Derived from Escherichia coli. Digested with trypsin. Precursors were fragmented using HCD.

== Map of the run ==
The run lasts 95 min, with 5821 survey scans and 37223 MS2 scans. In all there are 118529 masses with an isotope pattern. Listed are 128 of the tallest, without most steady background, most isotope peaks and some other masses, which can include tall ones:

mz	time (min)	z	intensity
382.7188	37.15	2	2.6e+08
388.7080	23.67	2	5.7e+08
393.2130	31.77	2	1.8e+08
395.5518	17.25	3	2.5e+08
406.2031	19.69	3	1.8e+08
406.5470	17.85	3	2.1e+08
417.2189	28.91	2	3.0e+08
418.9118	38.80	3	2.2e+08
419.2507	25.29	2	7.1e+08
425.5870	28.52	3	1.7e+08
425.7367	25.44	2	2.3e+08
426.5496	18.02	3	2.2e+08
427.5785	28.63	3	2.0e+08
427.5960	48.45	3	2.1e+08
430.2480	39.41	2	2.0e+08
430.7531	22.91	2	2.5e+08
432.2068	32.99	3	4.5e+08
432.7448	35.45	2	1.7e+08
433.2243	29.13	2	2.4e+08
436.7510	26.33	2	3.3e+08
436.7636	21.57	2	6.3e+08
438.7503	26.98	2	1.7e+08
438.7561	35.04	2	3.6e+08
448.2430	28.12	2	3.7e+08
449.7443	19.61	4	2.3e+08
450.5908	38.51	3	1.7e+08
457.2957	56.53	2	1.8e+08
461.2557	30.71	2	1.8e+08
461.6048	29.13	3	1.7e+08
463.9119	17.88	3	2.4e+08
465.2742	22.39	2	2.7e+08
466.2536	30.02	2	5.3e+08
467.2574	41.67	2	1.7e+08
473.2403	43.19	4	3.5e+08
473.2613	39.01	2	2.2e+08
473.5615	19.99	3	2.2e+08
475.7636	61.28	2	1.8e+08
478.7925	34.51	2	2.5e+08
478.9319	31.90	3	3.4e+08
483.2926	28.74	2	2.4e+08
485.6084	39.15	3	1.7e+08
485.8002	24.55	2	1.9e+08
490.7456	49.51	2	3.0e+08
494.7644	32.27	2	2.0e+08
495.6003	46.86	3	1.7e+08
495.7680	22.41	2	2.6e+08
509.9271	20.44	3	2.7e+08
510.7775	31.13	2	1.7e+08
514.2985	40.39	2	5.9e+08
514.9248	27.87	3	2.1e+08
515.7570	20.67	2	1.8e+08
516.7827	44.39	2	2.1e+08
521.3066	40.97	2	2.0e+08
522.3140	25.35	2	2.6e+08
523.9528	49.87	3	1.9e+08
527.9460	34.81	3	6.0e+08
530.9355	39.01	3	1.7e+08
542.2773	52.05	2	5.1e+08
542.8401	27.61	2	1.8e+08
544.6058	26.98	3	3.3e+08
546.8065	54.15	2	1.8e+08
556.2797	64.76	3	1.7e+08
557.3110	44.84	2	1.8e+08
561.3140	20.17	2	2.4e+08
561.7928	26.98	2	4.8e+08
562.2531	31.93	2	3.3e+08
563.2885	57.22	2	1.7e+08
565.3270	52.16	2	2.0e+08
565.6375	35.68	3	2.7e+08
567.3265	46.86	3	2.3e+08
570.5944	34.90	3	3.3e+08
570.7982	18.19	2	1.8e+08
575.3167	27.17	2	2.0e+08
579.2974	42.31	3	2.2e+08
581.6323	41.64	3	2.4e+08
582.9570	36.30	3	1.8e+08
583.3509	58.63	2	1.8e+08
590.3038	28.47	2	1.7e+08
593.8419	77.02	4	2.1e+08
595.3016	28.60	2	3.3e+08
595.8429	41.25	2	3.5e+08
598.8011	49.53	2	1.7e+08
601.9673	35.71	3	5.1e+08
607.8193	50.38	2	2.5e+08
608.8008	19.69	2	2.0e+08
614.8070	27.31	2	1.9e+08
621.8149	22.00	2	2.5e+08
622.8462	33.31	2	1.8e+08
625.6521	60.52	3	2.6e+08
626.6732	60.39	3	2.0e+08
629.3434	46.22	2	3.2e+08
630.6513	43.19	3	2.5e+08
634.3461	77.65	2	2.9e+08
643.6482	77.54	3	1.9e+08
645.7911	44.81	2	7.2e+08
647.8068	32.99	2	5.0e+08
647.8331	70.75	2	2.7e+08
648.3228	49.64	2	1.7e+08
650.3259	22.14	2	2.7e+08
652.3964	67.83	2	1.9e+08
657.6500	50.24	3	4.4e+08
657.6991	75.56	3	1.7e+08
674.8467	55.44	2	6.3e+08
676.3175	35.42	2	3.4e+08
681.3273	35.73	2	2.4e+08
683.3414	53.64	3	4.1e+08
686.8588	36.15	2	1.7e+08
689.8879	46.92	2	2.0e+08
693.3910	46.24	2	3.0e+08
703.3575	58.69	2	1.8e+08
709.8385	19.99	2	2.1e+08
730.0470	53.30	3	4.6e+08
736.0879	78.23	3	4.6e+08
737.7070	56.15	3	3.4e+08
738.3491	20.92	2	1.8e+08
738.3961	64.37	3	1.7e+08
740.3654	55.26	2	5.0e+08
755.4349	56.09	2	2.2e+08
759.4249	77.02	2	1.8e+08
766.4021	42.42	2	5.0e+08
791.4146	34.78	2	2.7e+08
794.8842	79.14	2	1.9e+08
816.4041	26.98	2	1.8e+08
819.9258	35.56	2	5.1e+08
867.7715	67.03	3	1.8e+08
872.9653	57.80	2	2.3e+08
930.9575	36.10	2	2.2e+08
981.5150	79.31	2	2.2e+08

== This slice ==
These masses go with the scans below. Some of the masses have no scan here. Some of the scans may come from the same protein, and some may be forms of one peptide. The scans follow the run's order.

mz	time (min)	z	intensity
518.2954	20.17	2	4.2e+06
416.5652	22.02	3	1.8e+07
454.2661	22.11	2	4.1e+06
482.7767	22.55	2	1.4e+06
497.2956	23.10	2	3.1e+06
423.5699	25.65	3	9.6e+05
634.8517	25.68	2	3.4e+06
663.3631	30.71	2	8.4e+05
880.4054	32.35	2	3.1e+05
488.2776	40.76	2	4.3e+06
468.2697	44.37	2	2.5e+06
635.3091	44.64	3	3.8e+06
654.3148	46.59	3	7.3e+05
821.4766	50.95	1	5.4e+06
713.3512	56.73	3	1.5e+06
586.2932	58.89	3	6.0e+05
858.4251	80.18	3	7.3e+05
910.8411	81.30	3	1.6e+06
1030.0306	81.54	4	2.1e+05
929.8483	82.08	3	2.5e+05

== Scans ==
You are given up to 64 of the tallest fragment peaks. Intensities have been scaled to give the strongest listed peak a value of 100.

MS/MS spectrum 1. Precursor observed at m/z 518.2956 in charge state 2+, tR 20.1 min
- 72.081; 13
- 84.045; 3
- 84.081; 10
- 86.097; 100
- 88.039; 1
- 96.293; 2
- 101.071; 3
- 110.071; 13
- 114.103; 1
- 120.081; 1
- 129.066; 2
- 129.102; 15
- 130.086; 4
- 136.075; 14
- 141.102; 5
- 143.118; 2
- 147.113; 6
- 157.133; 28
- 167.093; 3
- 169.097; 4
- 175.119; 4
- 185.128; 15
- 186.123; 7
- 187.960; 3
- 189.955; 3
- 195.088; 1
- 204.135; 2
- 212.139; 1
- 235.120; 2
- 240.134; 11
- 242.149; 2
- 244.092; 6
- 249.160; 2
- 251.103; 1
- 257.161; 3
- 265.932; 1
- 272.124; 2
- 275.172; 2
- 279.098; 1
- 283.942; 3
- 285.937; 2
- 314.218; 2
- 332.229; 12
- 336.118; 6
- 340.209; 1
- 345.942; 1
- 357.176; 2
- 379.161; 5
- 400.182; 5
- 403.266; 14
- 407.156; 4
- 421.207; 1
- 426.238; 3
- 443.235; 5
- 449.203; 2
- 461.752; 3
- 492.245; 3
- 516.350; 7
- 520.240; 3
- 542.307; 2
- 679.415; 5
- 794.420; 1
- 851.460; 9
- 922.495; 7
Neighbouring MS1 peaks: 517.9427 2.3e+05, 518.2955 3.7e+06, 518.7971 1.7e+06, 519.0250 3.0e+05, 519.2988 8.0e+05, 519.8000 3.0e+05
Top hit: VAADYLKQK
Conf.: 99%
Close rivals: none found
From: Glycine betaine-binding protein YehZ (yehZ, P33362)
Fragment ions:
72.081 imm V
84.045 imm Q-NH3
84.081 imm K-NH3
86.097 imm L/I
88.039 imm D
101.071 imm Q
129.102 y1-H2O
130.086 y1-NH3
136.075 imm Y
143.118 a2
147.113 y1
242.149 b3
251.103 DY-CO internal
257.161 y2-H2O
275.172 y2
279.098 DY internal
340.209 y5++
357.176 b4
403.266 y3
492.245 a5
516.350 y4
520.240 b5
679.415 y5

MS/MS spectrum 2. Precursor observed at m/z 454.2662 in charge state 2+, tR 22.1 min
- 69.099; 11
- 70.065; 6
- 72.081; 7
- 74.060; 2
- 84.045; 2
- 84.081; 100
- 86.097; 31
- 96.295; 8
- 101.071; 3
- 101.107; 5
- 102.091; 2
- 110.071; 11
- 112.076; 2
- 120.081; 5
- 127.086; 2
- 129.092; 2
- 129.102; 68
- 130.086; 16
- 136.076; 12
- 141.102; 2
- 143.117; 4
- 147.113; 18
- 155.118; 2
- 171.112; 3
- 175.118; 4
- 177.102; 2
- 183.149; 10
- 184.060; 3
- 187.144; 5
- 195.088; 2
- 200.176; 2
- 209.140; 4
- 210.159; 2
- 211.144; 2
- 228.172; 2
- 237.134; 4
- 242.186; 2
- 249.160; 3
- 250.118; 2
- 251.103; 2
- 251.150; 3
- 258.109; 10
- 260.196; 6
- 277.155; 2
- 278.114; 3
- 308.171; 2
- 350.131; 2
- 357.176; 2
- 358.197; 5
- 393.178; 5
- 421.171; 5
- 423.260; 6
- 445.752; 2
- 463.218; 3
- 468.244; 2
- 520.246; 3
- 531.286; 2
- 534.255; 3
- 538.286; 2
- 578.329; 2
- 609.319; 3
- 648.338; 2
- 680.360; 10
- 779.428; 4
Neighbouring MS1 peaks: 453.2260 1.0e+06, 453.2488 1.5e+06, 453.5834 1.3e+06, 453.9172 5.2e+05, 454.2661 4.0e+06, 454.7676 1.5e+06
Top hit: KVAADYLK
Conf.: 99%
Close rivals: none found
From: Glycine betaine-binding protein YehZ (yehZ, P33362)
Fragment ions:
72.081 imm V
84.081 imm K-NH3
86.097 imm L/I
101.107 a1
129.102 y1-H2O
130.086 y1-NH3
136.076 imm Y
147.113 y1
200.176 a2
210.159 b2-H2O
211.144 b2-NH3
228.172 b2
242.186 y2-H2O
258.109 AAD internal
260.196 y2
350.131 ADY internal
357.176 VAAD internal
421.171 AADY internal
423.260 y3
445.752 prec-NH3++
463.218 ADYL internal
468.244 b5-NH3
538.286 y4
609.319 y5
648.338 b6
680.360 y6
779.428 y7

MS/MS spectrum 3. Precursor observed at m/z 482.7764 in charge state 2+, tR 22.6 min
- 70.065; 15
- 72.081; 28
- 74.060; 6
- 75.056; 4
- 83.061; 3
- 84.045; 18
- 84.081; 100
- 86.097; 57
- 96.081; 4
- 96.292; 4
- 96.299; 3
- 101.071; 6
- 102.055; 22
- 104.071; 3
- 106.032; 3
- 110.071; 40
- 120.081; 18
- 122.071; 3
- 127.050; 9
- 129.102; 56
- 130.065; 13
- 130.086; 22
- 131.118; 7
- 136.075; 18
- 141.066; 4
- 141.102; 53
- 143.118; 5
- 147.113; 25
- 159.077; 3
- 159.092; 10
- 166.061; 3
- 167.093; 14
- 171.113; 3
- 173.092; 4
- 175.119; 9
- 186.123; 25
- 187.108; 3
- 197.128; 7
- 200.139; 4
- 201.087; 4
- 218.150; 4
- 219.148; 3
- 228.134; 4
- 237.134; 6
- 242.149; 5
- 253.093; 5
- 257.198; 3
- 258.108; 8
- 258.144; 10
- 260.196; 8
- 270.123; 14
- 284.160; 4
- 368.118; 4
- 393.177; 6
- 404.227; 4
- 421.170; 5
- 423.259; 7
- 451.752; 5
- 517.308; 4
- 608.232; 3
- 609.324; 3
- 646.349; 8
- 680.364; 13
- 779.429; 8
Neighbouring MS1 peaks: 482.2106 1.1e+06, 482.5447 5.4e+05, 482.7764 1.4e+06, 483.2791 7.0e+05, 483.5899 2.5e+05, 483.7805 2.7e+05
Relative to scan 2, this peptide measures about 57.02 Da heavier. Shared peaks include that scan's y1, y2, y3, y5, y6 and y7.
Top hit: [Carbamidomethyl]-KVAADYLK
Conf.: 80%
Close rivals: K[Carbamidomethyl]VAADYLK (10%)
Too few site-determining ions to place the modification firmly.
From: Glycine betaine-binding protein YehZ (yehZ, P33362)
Fragment ions for the leading candidate:
72.081 imm V
84.081 imm K-NH3
86.097 imm L/I
129.102 y1-H2O
130.086 y1-NH3
136.075 imm Y
147.113 y1
186.123 b1
242.149 VAA internal
257.198 a2
258.108 AAD internal
260.196 y2
421.170 AADY internal
423.259 y3
609.324 y5
680.364 y6
779.429 y7

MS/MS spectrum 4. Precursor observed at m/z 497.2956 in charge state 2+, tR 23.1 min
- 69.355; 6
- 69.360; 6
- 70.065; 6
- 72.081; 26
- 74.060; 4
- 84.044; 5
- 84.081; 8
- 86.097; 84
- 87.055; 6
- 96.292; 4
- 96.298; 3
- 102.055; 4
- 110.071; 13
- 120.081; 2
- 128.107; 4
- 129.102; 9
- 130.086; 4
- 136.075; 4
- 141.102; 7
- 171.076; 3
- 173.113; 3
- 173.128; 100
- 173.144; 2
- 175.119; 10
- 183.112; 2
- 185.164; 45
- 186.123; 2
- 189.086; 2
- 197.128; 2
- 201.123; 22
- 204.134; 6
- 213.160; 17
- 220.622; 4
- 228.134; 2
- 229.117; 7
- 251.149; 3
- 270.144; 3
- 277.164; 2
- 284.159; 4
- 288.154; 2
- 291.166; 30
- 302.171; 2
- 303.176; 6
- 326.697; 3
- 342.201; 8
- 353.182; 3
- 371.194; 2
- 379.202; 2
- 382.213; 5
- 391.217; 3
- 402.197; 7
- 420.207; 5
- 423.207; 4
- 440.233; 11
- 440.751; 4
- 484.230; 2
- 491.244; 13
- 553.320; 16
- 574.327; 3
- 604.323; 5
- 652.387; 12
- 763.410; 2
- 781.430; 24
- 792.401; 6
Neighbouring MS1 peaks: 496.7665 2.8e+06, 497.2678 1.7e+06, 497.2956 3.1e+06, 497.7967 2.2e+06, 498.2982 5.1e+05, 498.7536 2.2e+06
Top hit: LVEVIHQR
Conf.: 99%
Close rivals: none found
From: Dipeptidyl carboxypeptidase (dcp, P24171)
Fragment ions:
72.081 imm V
84.044 imm E-H2O
86.097 imm L/I
102.055 imm E
110.071 imm H
175.119 y1
185.164 a2
201.123 VE-CO internal
213.160 b2
229.117 VE internal
251.149 IH internal
277.164 y4++
303.176 y2
326.697 y5++
342.201 b3
382.213 y6-H2O++
391.217 y6++
423.207 y3-NH3
440.233 y3
440.751 y7++
553.320 y4
652.387 y5
763.410 y6-H2O
781.430 y6

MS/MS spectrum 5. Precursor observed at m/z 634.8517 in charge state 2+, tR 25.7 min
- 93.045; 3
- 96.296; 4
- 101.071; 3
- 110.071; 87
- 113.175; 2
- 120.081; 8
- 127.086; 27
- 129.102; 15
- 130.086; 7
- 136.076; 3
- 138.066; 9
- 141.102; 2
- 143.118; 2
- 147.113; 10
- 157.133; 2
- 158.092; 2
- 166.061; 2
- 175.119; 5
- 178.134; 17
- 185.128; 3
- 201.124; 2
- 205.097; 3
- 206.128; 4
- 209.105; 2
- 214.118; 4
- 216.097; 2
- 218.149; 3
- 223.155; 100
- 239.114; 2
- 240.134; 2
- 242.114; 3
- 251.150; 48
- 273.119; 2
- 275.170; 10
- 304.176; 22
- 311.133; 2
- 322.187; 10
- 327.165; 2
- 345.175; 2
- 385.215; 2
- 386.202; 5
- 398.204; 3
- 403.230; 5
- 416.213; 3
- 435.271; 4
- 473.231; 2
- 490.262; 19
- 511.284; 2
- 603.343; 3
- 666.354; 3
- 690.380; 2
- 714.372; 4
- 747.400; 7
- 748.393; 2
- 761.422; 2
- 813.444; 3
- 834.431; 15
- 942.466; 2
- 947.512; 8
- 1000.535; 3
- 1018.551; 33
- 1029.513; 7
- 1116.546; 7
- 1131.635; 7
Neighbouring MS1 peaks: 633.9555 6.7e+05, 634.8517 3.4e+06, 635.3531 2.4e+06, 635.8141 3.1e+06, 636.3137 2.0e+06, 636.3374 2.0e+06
Top hit: HIALSGSISQGAK
Conf.: 99%
Close rivals: none found
From: Transcriptional regulator ModE (modE, P0A9G9)
Fragment ions:
101.071 imm Q
110.071 imm H
129.102 y1-H2O
130.086 y1-NH3
147.113 y1
157.133 IA-CO internal
185.128 IA internal
201.124 y2-NH3
216.097 SQ internal
218.149 y2
223.155 a2
251.150 b2
273.119 SQG internal
275.170 y3
304.176 b3-H2O
322.187 b3
345.175 LSGS internal
386.202 y4-NH3
403.230 y4
416.213 SISQ internal
435.271 b4
473.231 y5-NH3
490.262 y5
603.343 y6
666.354 b7
690.380 y7
747.400 y8
761.422 b8-H2O
834.431 y9
947.512 y10
1000.535 y11-H2O
1018.551 y11
1131.635 y12

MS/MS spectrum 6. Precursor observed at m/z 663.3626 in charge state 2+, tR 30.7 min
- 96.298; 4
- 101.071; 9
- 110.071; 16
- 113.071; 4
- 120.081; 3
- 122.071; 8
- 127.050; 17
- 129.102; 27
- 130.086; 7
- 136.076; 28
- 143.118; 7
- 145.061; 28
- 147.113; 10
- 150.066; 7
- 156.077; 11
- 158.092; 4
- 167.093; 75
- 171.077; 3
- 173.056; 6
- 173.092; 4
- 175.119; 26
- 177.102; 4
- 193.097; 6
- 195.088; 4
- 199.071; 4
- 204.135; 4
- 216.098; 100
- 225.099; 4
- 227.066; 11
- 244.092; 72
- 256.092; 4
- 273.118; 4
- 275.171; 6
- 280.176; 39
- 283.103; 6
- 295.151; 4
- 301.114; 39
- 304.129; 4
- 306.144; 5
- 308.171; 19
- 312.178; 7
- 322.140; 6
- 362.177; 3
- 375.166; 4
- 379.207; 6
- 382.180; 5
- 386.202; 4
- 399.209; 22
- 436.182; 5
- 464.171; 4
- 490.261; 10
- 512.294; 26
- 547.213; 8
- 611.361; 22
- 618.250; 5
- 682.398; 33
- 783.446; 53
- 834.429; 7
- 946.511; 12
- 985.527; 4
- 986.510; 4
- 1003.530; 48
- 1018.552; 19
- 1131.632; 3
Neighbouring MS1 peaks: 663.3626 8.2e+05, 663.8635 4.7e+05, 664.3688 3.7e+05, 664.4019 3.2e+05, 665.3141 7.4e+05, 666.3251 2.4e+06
Top hit: [Carbamidomethyl]-HIALSGSISQGAK
Conf.: 50%
Close rivals: H[Carbamidomethyl]IALSGSISQGAK (25%)
Too few site-determining ions to place the modification firmly.
From: Transcriptional regulator ModE (modE, P0A9G9), if the peptide is right
Fragment ions for the leading candidate:
101.071 imm Q
110.071 imm H
129.102 y1-H2O
130.086 y1-NH3
147.113 y1
167.093 a1
195.088 b1
273.118 SQG internal
275.171 y3
280.176 a2
308.171 b2
379.207 b3
386.202 y4-NH3
490.261 y5
834.429 y9
1018.552 y11
1131.632 y12

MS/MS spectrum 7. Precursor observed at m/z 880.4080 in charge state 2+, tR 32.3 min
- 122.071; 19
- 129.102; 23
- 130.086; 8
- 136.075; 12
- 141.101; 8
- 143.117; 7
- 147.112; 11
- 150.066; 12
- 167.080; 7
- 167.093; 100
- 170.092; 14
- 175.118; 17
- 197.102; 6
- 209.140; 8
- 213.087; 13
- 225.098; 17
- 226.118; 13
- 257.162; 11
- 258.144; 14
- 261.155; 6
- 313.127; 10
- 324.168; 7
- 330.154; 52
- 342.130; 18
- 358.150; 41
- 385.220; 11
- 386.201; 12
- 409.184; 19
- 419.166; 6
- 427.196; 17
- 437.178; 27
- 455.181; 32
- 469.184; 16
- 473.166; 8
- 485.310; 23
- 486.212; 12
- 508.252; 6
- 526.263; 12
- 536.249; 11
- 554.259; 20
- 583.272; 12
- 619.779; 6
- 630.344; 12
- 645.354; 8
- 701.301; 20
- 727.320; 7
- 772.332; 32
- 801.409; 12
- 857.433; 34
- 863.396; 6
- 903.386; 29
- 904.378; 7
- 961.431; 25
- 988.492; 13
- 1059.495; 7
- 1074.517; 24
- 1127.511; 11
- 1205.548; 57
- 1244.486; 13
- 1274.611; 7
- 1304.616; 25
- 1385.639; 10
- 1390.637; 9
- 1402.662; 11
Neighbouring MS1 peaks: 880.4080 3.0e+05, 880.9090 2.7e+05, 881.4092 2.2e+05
Top hit: H[Carbamidomethyl]YQSGAAMPDELQQK
Conf.: 45%
Close rivals: [Carbamidomethyl]-HYQSGAAMPDELQQK (25%)
Too few site-determining ions to place the modification firmly.
From: Dipeptidyl carboxypeptidase (dcp, P24171), if the peptide is right
Fragment ions for the leading candidate:
129.102 y1-H2O
130.086 y1-NH3
136.075 imm Y
147.112 y1
167.093 a1
213.087 PD internal
257.162 y2-H2O
258.144 y2-NH3
330.154 a2
342.130 PDE internal
358.150 b2
385.220 y3-H2O
386.201 y3-NH3
469.184 b3-NH3
473.166 MPDE internal
486.212 b3
583.272 PDELQ internal
645.354 y5
701.301 b6
772.332 b7
857.433 y7
903.386 b8
988.492 y8
1059.495 y9
1244.486 b11
1274.611 y12
1385.639 y13-NH3
1402.662 y13

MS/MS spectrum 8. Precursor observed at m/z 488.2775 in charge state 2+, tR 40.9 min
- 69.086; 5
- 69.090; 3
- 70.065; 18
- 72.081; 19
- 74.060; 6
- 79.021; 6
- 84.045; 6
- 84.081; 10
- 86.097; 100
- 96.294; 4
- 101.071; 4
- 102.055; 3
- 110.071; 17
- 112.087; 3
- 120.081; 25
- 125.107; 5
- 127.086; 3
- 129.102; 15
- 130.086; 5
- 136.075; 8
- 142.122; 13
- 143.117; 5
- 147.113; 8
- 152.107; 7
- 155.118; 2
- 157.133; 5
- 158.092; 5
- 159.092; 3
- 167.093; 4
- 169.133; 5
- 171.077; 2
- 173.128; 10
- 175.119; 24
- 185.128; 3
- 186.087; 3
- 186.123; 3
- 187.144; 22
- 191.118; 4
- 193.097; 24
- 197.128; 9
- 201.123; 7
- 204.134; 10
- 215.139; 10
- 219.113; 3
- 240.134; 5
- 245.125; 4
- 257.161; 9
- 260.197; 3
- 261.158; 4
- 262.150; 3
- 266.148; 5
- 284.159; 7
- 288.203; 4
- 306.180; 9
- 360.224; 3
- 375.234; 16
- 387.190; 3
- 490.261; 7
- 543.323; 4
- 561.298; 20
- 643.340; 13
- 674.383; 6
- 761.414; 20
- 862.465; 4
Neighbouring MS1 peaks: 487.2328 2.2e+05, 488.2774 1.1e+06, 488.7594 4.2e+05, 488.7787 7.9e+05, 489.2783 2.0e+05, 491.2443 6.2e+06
Top hit: LTSLADLSR
Conf.: 99%
Close rivals: none found
From: Glycine betaine-binding protein YehZ (yehZ, P33362)
Fragment ions:
74.060 imm T
86.097 imm L/I
112.087 imm R-NH3
157.133 LA-CO internal
158.092 y1-NH3
173.128 SL-CO internal
175.119 y1
185.128 LA internal
187.144 a2
197.128 b2-H2O
201.123 SL internal
215.139 b2
245.125 y2-NH3
262.150 y2
284.159 b3-H2O
375.234 y3
490.261 y4
561.298 y5
674.383 y6
761.414 y7
862.465 y8

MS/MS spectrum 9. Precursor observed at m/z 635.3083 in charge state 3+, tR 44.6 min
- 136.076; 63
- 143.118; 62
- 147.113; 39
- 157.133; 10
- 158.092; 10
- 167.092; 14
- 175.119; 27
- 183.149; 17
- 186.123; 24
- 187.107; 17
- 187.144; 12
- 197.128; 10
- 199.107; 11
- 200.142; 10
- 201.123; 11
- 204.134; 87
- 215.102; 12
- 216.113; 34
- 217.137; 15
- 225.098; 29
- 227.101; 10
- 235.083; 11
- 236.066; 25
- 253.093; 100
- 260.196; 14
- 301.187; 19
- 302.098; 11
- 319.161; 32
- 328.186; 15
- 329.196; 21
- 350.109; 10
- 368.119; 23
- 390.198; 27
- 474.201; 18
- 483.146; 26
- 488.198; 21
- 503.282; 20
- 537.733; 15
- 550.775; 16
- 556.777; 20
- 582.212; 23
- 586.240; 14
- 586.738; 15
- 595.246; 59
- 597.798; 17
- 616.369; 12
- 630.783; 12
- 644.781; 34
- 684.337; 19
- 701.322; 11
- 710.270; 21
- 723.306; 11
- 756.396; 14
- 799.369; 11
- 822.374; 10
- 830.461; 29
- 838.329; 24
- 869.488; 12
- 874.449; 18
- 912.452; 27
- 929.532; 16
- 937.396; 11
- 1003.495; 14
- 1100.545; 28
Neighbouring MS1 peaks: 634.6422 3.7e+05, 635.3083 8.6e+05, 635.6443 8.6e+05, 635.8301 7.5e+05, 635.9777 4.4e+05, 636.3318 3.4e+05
Top hit: DHDDVQQHVDVLLADGK
Conf.: 99%
Close rivals: none found
From: Transcriptional regulator ModE (modE, P0A9G9)
Fragment ions:
147.113 y1
186.123 y2-H2O
187.107 y2-NH3
204.134 y2
215.102 DV internal
225.098 a2
235.083 b2-H2O
253.093 b2
319.161 y3
328.186 DVL internal
350.109 b3-H2O
368.119 b3
390.198 y4
483.146 b4
488.198 b8++
503.282 y5
537.733 b9++
582.212 b5
586.240 b10-H2O++
586.738 b10-NH3++
595.246 b10++
616.369 y6
644.781 b11++
701.322 b12++
710.270 b6
830.461 y8
838.329 b7
929.532 y9

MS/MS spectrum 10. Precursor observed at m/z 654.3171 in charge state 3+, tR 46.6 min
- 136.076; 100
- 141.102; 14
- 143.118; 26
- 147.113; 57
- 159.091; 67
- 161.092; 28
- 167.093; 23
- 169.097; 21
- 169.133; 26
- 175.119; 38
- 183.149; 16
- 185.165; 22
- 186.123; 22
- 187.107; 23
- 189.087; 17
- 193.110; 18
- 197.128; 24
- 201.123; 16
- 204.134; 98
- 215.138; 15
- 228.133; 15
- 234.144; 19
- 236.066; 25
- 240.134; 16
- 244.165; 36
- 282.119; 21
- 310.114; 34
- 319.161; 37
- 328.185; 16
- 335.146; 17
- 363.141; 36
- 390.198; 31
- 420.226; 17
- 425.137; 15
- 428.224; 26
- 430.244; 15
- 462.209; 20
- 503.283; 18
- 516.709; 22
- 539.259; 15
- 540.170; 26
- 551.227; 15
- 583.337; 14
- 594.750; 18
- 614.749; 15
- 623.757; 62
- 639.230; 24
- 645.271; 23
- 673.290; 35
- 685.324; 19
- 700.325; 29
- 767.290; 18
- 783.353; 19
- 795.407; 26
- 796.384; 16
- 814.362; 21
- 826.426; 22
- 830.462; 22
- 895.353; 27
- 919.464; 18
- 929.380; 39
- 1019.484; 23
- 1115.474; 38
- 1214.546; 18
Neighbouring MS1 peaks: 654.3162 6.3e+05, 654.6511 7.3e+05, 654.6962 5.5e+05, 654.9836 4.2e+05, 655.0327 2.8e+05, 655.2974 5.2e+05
Top hit: [Carbamidomethyl]-DHDDVQQHVDVLLADGK
Conf.: 35%
Close rivals: DH[Carbamidomethyl]DDVQQHVDVLLADGK (35%)
Too few site-determining ions to place the modification firmly.
From: Transcriptional regulator ModE (modE, P0A9G9), if the peptide is right
Fragment ions for the leading candidate:
147.113 y1
186.123 y2-H2O
187.107 y2-NH3
204.134 y2
282.119 a2
310.114 b2
319.161 y3
328.185 DVL internal
390.198 y4
425.137 b3
503.283 y5
516.709 b8++
540.170 b4
614.749 b10-H2O++
623.757 b10++
639.230 b5
673.290 b11++
767.290 b6
830.462 y8
895.353 b7

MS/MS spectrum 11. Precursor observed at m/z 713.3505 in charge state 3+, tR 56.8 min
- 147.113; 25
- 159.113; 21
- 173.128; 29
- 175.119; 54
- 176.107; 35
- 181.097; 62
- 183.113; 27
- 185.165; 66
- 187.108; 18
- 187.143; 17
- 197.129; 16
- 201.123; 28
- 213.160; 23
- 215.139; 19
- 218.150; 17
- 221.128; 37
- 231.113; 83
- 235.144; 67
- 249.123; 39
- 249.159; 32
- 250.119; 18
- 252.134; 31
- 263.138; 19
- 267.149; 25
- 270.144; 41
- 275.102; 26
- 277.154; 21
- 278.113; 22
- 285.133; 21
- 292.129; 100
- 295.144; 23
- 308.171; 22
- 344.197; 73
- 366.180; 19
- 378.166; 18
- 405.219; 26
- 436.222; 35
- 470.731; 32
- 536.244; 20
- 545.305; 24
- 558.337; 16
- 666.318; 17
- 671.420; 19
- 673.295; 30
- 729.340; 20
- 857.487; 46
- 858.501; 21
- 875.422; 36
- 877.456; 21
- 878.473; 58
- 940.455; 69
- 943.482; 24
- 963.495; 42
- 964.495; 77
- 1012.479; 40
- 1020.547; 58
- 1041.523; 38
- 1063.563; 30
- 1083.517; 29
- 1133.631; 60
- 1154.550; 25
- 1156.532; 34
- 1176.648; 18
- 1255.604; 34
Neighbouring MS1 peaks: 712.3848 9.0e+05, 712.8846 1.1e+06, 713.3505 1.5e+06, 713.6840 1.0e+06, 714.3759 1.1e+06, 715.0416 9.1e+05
Top hit: VTSVFFAMTAAHTNDELQR
Conf.: 99%
Close rivals: none found
From: Dipeptidyl carboxypeptidase (dcp, P24171)
Fragment ions:
173.128 a2
175.119 y1
183.113 b2-H2O
201.123 b2
270.144 b3-H2O
545.305 y4
729.340 y13++
875.422 y7
1012.479 y8
1083.517 y9
1154.550 y10
1255.604 y11

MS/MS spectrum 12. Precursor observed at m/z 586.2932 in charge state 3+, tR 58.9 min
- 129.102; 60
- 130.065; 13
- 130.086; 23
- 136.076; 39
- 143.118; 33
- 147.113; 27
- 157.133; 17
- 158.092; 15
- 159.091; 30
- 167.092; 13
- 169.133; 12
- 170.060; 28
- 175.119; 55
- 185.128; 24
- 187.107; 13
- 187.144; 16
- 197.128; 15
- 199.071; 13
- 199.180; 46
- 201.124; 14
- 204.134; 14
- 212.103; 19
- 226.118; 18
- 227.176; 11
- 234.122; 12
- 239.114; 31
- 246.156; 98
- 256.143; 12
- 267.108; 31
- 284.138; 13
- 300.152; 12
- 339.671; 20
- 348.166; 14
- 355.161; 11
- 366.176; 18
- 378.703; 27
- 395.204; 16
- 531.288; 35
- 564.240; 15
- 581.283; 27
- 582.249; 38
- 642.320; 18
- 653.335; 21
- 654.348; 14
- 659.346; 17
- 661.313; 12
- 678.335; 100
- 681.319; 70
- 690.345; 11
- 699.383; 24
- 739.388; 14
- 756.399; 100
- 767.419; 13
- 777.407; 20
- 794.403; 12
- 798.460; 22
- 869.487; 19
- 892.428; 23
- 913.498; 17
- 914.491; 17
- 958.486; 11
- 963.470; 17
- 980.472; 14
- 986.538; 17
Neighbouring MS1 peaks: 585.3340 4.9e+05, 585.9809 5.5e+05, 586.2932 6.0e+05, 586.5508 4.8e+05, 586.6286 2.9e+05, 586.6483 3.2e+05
Top hit: HEVSEVIADVPWGYR
Conf.: 99%
Close rivals: none found
From: 23S rRNA (uracil(1939)-C(5))-methyltransferase RlmD (rlmD, Q8XED8)
Fragment ions:
136.076 imm Y
158.092 y1-NH3
159.091 imm W
175.119 y1
239.114 a2
267.108 b2
300.152 IAD internal
339.671 y5++
348.166 b3-H2O
366.176 b3
395.204 y3
564.240 b5-H2O
581.283 y4
582.249 b5
661.313 y5-NH3
678.335 y5
681.319 b6
777.407 y6
794.403 b7
892.428 y7
963.470 y8
980.472 b9

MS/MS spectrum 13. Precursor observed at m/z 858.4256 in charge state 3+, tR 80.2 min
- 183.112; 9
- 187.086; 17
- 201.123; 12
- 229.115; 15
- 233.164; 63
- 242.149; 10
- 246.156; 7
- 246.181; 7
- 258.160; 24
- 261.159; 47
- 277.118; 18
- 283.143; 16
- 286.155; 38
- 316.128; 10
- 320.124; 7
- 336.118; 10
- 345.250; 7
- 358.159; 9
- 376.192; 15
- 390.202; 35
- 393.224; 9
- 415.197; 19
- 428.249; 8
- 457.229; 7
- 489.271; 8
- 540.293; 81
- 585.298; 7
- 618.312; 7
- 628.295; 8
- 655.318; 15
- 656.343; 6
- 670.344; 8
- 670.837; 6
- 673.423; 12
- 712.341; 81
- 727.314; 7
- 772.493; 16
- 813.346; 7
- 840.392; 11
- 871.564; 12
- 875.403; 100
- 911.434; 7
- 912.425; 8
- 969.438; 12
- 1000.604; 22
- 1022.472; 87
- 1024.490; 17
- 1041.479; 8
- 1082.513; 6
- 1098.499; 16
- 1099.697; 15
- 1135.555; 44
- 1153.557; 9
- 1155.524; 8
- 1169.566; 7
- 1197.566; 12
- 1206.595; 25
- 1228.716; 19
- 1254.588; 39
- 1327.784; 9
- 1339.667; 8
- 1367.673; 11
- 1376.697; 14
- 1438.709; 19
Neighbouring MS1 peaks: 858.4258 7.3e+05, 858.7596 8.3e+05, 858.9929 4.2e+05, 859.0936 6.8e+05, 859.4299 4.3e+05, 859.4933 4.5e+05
Top hit: VWEIFDHNGVGLALFYGDFFAR
Conf.: 99%
Close rivals: none found
From: Dipeptidyl carboxypeptidase (dcp, P24171)
Fragment ions:
242.149 GLA internal
246.156 y2
258.160 a2
286.155 b2
316.128 WE internal
320.124 GDF internal
336.118 YGD internal
393.224 y3
415.197 b3
540.293 y4
655.318 y5
712.341 y6
875.403 y7
1022.472 y8
1041.479 b8
1082.513 b19-NH3++
1098.499 b9
1135.555 y9
1169.566 a10
1197.566 b10
1206.595 y10
1254.588 b11
1367.673 b12
1376.697 y12
1438.709 b13
Likely co-fragmented peptide: LFEVEVEVVNTLVVK (2+), giving y2 246.181, b2 261.159, y3 345.250, b3 390.202, b4 489.271, b5 618.312, y6 673.423, y7 772.493, y8 871.564, y9 1000.604, y11 1228.716, y12 1327.784

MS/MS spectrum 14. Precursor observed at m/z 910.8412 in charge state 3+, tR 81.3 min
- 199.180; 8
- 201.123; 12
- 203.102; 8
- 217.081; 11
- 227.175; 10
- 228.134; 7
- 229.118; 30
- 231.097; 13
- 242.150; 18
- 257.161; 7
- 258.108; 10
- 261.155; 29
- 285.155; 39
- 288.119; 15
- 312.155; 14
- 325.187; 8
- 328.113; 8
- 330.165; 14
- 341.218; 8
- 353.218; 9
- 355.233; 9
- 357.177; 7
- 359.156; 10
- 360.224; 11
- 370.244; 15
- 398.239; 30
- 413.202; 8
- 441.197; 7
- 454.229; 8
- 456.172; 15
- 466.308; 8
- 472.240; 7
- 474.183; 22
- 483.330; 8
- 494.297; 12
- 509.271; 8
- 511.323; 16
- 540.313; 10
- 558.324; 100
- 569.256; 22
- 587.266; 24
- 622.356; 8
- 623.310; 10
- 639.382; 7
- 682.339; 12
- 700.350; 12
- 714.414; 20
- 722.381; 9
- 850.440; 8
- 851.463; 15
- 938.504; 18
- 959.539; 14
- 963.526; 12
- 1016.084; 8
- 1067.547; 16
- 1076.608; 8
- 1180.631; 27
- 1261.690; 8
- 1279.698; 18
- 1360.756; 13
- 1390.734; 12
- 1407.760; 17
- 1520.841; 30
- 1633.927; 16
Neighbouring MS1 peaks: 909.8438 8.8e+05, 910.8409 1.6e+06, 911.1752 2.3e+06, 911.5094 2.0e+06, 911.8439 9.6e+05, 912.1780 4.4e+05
Top hit: IDTEGALLGNIILQVLESHGVPTVNK
Conf.: 99%
Close rivals: none found
From: Glycine betaine-binding protein YehZ (yehZ, P33362)
Fragment ions:
199.180 LL-CO internal
201.123 a2
203.102 TE-CO internal
217.081 DT internal
227.175 LL internal
228.134 NI internal
229.118 b2
231.097 TE internal
242.150 LQ internal
258.108 EGA internal
261.155 y2
285.155 LGN internal
288.119 TEG internal
312.155 b3-H2O
330.165 b3
341.218 NII internal
355.233 ILQ internal
359.156 TEGA internal
360.224 y3
398.239 LLGN internal
441.197 b4-H2O
540.313 y5-H2O
558.324 y5
569.256 b6-H2O
587.266 b6
639.382 y6-H2O
682.339 b7-H2O
700.350 b7
714.414 y7
938.504 y9
959.539 y18++
1016.084 y19++
1067.547 y10
1180.631 y11
1261.690 y12-H2O
1279.698 y12
1390.734 y13-NH3
1407.760 y13
1520.841 y14
1633.927 y15

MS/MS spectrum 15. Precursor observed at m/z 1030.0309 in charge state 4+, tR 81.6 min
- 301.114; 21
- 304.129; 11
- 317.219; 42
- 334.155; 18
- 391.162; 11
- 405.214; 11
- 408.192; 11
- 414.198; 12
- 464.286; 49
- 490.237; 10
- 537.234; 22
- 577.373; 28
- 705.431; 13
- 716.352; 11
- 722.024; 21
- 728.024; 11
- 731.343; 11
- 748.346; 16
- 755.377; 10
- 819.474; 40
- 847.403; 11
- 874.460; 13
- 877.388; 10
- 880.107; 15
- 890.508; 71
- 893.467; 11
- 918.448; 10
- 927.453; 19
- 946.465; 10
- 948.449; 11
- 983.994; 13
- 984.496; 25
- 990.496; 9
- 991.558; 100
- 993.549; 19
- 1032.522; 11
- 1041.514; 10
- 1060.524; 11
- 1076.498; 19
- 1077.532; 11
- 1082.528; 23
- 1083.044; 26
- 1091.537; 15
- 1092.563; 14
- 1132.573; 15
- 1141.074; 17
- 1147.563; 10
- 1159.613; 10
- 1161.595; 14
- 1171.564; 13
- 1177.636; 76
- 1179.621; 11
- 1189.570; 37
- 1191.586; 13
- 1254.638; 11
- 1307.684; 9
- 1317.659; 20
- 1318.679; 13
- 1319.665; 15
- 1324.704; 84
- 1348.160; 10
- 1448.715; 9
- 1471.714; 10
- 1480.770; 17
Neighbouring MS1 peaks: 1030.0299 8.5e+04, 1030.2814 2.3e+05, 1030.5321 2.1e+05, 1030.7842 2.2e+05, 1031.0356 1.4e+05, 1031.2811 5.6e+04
Top hit: EKFDLDEAQLKPYFELNTVLNEGVFWTANQLFGIK
Conf.: 99%
Close rivals: none found
From: Dipeptidyl carboxypeptidase (dcp, P24171)
Fragment ions:
301.114 NEG internal
317.219 y3
334.155 FW internal
405.214 b3
408.192 PYF internal
414.198 LNEG internal
464.286 y4
537.234 PYFE internal
577.373 y5
705.431 y6
728.024 b18+++
748.346 b6
819.474 y7
877.388 b7
890.508 y8
918.448 b15-H2O++
927.453 b15++
983.994 b16++
984.496 b16++ M+1
991.558 y9
1076.498 b9
1082.528 b18-H2O++
1091.537 b18++
1132.573 b19-NH3++
1141.074 b19++
1159.613 y10-H2O
1171.564 b10-H2O
1177.636 y10
1189.570 b10
1254.638 b21++
1307.684 y11-NH3
1317.659 b11
1324.704 y11

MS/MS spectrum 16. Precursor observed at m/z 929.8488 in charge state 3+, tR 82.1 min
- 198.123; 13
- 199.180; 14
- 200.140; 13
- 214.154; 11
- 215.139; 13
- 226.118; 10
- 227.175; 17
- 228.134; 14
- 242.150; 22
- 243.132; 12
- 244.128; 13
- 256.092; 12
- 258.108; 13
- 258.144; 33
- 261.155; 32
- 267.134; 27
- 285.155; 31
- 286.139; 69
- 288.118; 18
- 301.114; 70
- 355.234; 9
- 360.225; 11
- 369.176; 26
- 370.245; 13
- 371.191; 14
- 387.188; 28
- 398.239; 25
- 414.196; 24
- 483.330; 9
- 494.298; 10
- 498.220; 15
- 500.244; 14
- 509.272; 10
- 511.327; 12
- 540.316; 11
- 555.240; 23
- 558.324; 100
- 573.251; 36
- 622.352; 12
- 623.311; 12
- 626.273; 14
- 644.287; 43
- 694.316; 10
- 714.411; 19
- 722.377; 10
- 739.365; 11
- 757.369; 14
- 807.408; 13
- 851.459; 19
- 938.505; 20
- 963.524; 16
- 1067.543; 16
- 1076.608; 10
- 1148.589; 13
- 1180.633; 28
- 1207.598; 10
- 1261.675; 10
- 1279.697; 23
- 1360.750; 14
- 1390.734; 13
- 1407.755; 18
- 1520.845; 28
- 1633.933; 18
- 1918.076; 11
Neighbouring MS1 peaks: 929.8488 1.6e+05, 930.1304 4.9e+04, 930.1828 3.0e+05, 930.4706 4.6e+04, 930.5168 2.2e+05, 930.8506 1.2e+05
Compared with scan 14, this peptide measures about 57.02 Da heavier. Recurring here: that scan's y7, y9, y10, y11, y12, y13, y14 and y15. Shifted by that mass: scan 14's b2 to 286.139, b3 to 387.188, b6 to 644.287, b7 to 757.369.
Top hit: [Carbamidomethyl]-IDTEGALLGNIILQVLESHGVPTVNK
Conf.: 75%
Close rivals: none found
From: Glycine betaine-binding protein YehZ (yehZ, P33362), if the peptide is right
Fragment ions:
199.180 LL-CO internal
200.140 NI-CO internal
214.154 LQ-CO internal
215.139 LE-CO internal
227.175 LL internal
228.134 NI internal
242.150 LQ internal
243.132 LE internal
244.128 y2-NH3
258.108 EGA internal
258.144 a2
261.155 y2
285.155 LGN internal
286.139 b2
288.118 TEG internal
355.234 ILQ internal
360.225 y3
369.176 b3-H2O
371.191 EGAL internal
387.188 b3
398.239 LLGN internal
498.220 b4-H2O
540.316 y5-H2O
555.240 b5-H2O
558.324 y5
573.251 b5
626.273 b6-H2O
644.287 b6
714.411 y7
739.365 b7-H2O
757.369 b7
938.505 y9
1067.543 y10
1180.633 y11
1261.675 y12-H2O
1279.697 y12
1390.734 y13-NH3
1407.755 y13
1520.845 y14
1633.933 y15
1918.076 y18

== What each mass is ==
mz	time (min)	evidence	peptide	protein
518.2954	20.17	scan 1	VAADYLKQK	yehZ
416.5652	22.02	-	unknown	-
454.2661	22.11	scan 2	KVAADYLK	yehZ
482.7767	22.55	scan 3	[Carbamidomethyl]-KVAADYLK (site uncertain)	yehZ
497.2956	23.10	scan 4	LVEVIHQR	dcp
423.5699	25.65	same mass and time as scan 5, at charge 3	HIALSGSISQGAK	modE
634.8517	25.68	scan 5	HIALSGSISQGAK	modE
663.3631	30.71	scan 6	[Carbamidomethyl]-HIALSGSISQGAK (only a guess)	modE, if the peptide is right
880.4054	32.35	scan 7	H[Carbamidomethyl]YQSGAAMPDELQQK (only a guess)	dcp, if the peptide is right
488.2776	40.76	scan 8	LTSLADLSR	yehZ
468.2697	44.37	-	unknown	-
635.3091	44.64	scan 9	DHDDVQQHVDVLLADGK	modE
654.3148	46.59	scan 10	[Carbamidomethyl]-DHDDVQQHVDVLLADGK (only a guess)	modE, if the peptide is right
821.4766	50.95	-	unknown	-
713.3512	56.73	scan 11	VTSVFFAMTAAHTNDELQR	dcp
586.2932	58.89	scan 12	HEVSEVIADVPWGYR	rlmD
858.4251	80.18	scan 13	VWEIFDHNGVGLALFYGDFFAR	dcp
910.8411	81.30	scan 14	IDTEGALLGNIILQVLESHGVPTVNK	yehZ
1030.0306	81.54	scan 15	EKFDLDEAQLKPYFELNTVLNEGVFWTANQLFGIK	dcp
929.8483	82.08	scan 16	[Carbamidomethyl]-IDTEGALLGNIILQVLESHGVPTVNK (uncertain)	yehZ, if the peptide is right

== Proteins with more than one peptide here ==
- Scans 1, 2, 3, 8 and 14: 4 peptides of Glycine betaine-binding protein YehZ (yehZ, P33362). These scans cover residues 33-58, 144-152 and 292-301 of its 305 residues. Scan 16 may belong here too.
- Scans 4, 11, 13 and 15: 4 peptides of Dipeptidyl carboxypeptidase (dcp, P24171). These scans cover residues 72-90, 135-142, 347-381 and 397-418 of its 681 residues. Scan 7 may belong here too.
- Scans 5 and 9: 2 peptides of Transcriptional regulator ModE (modE, P0A9G9). These scans cover residues 27-39 and 139-155 of its 262 residues. Scans 6 and 10 may belong here too.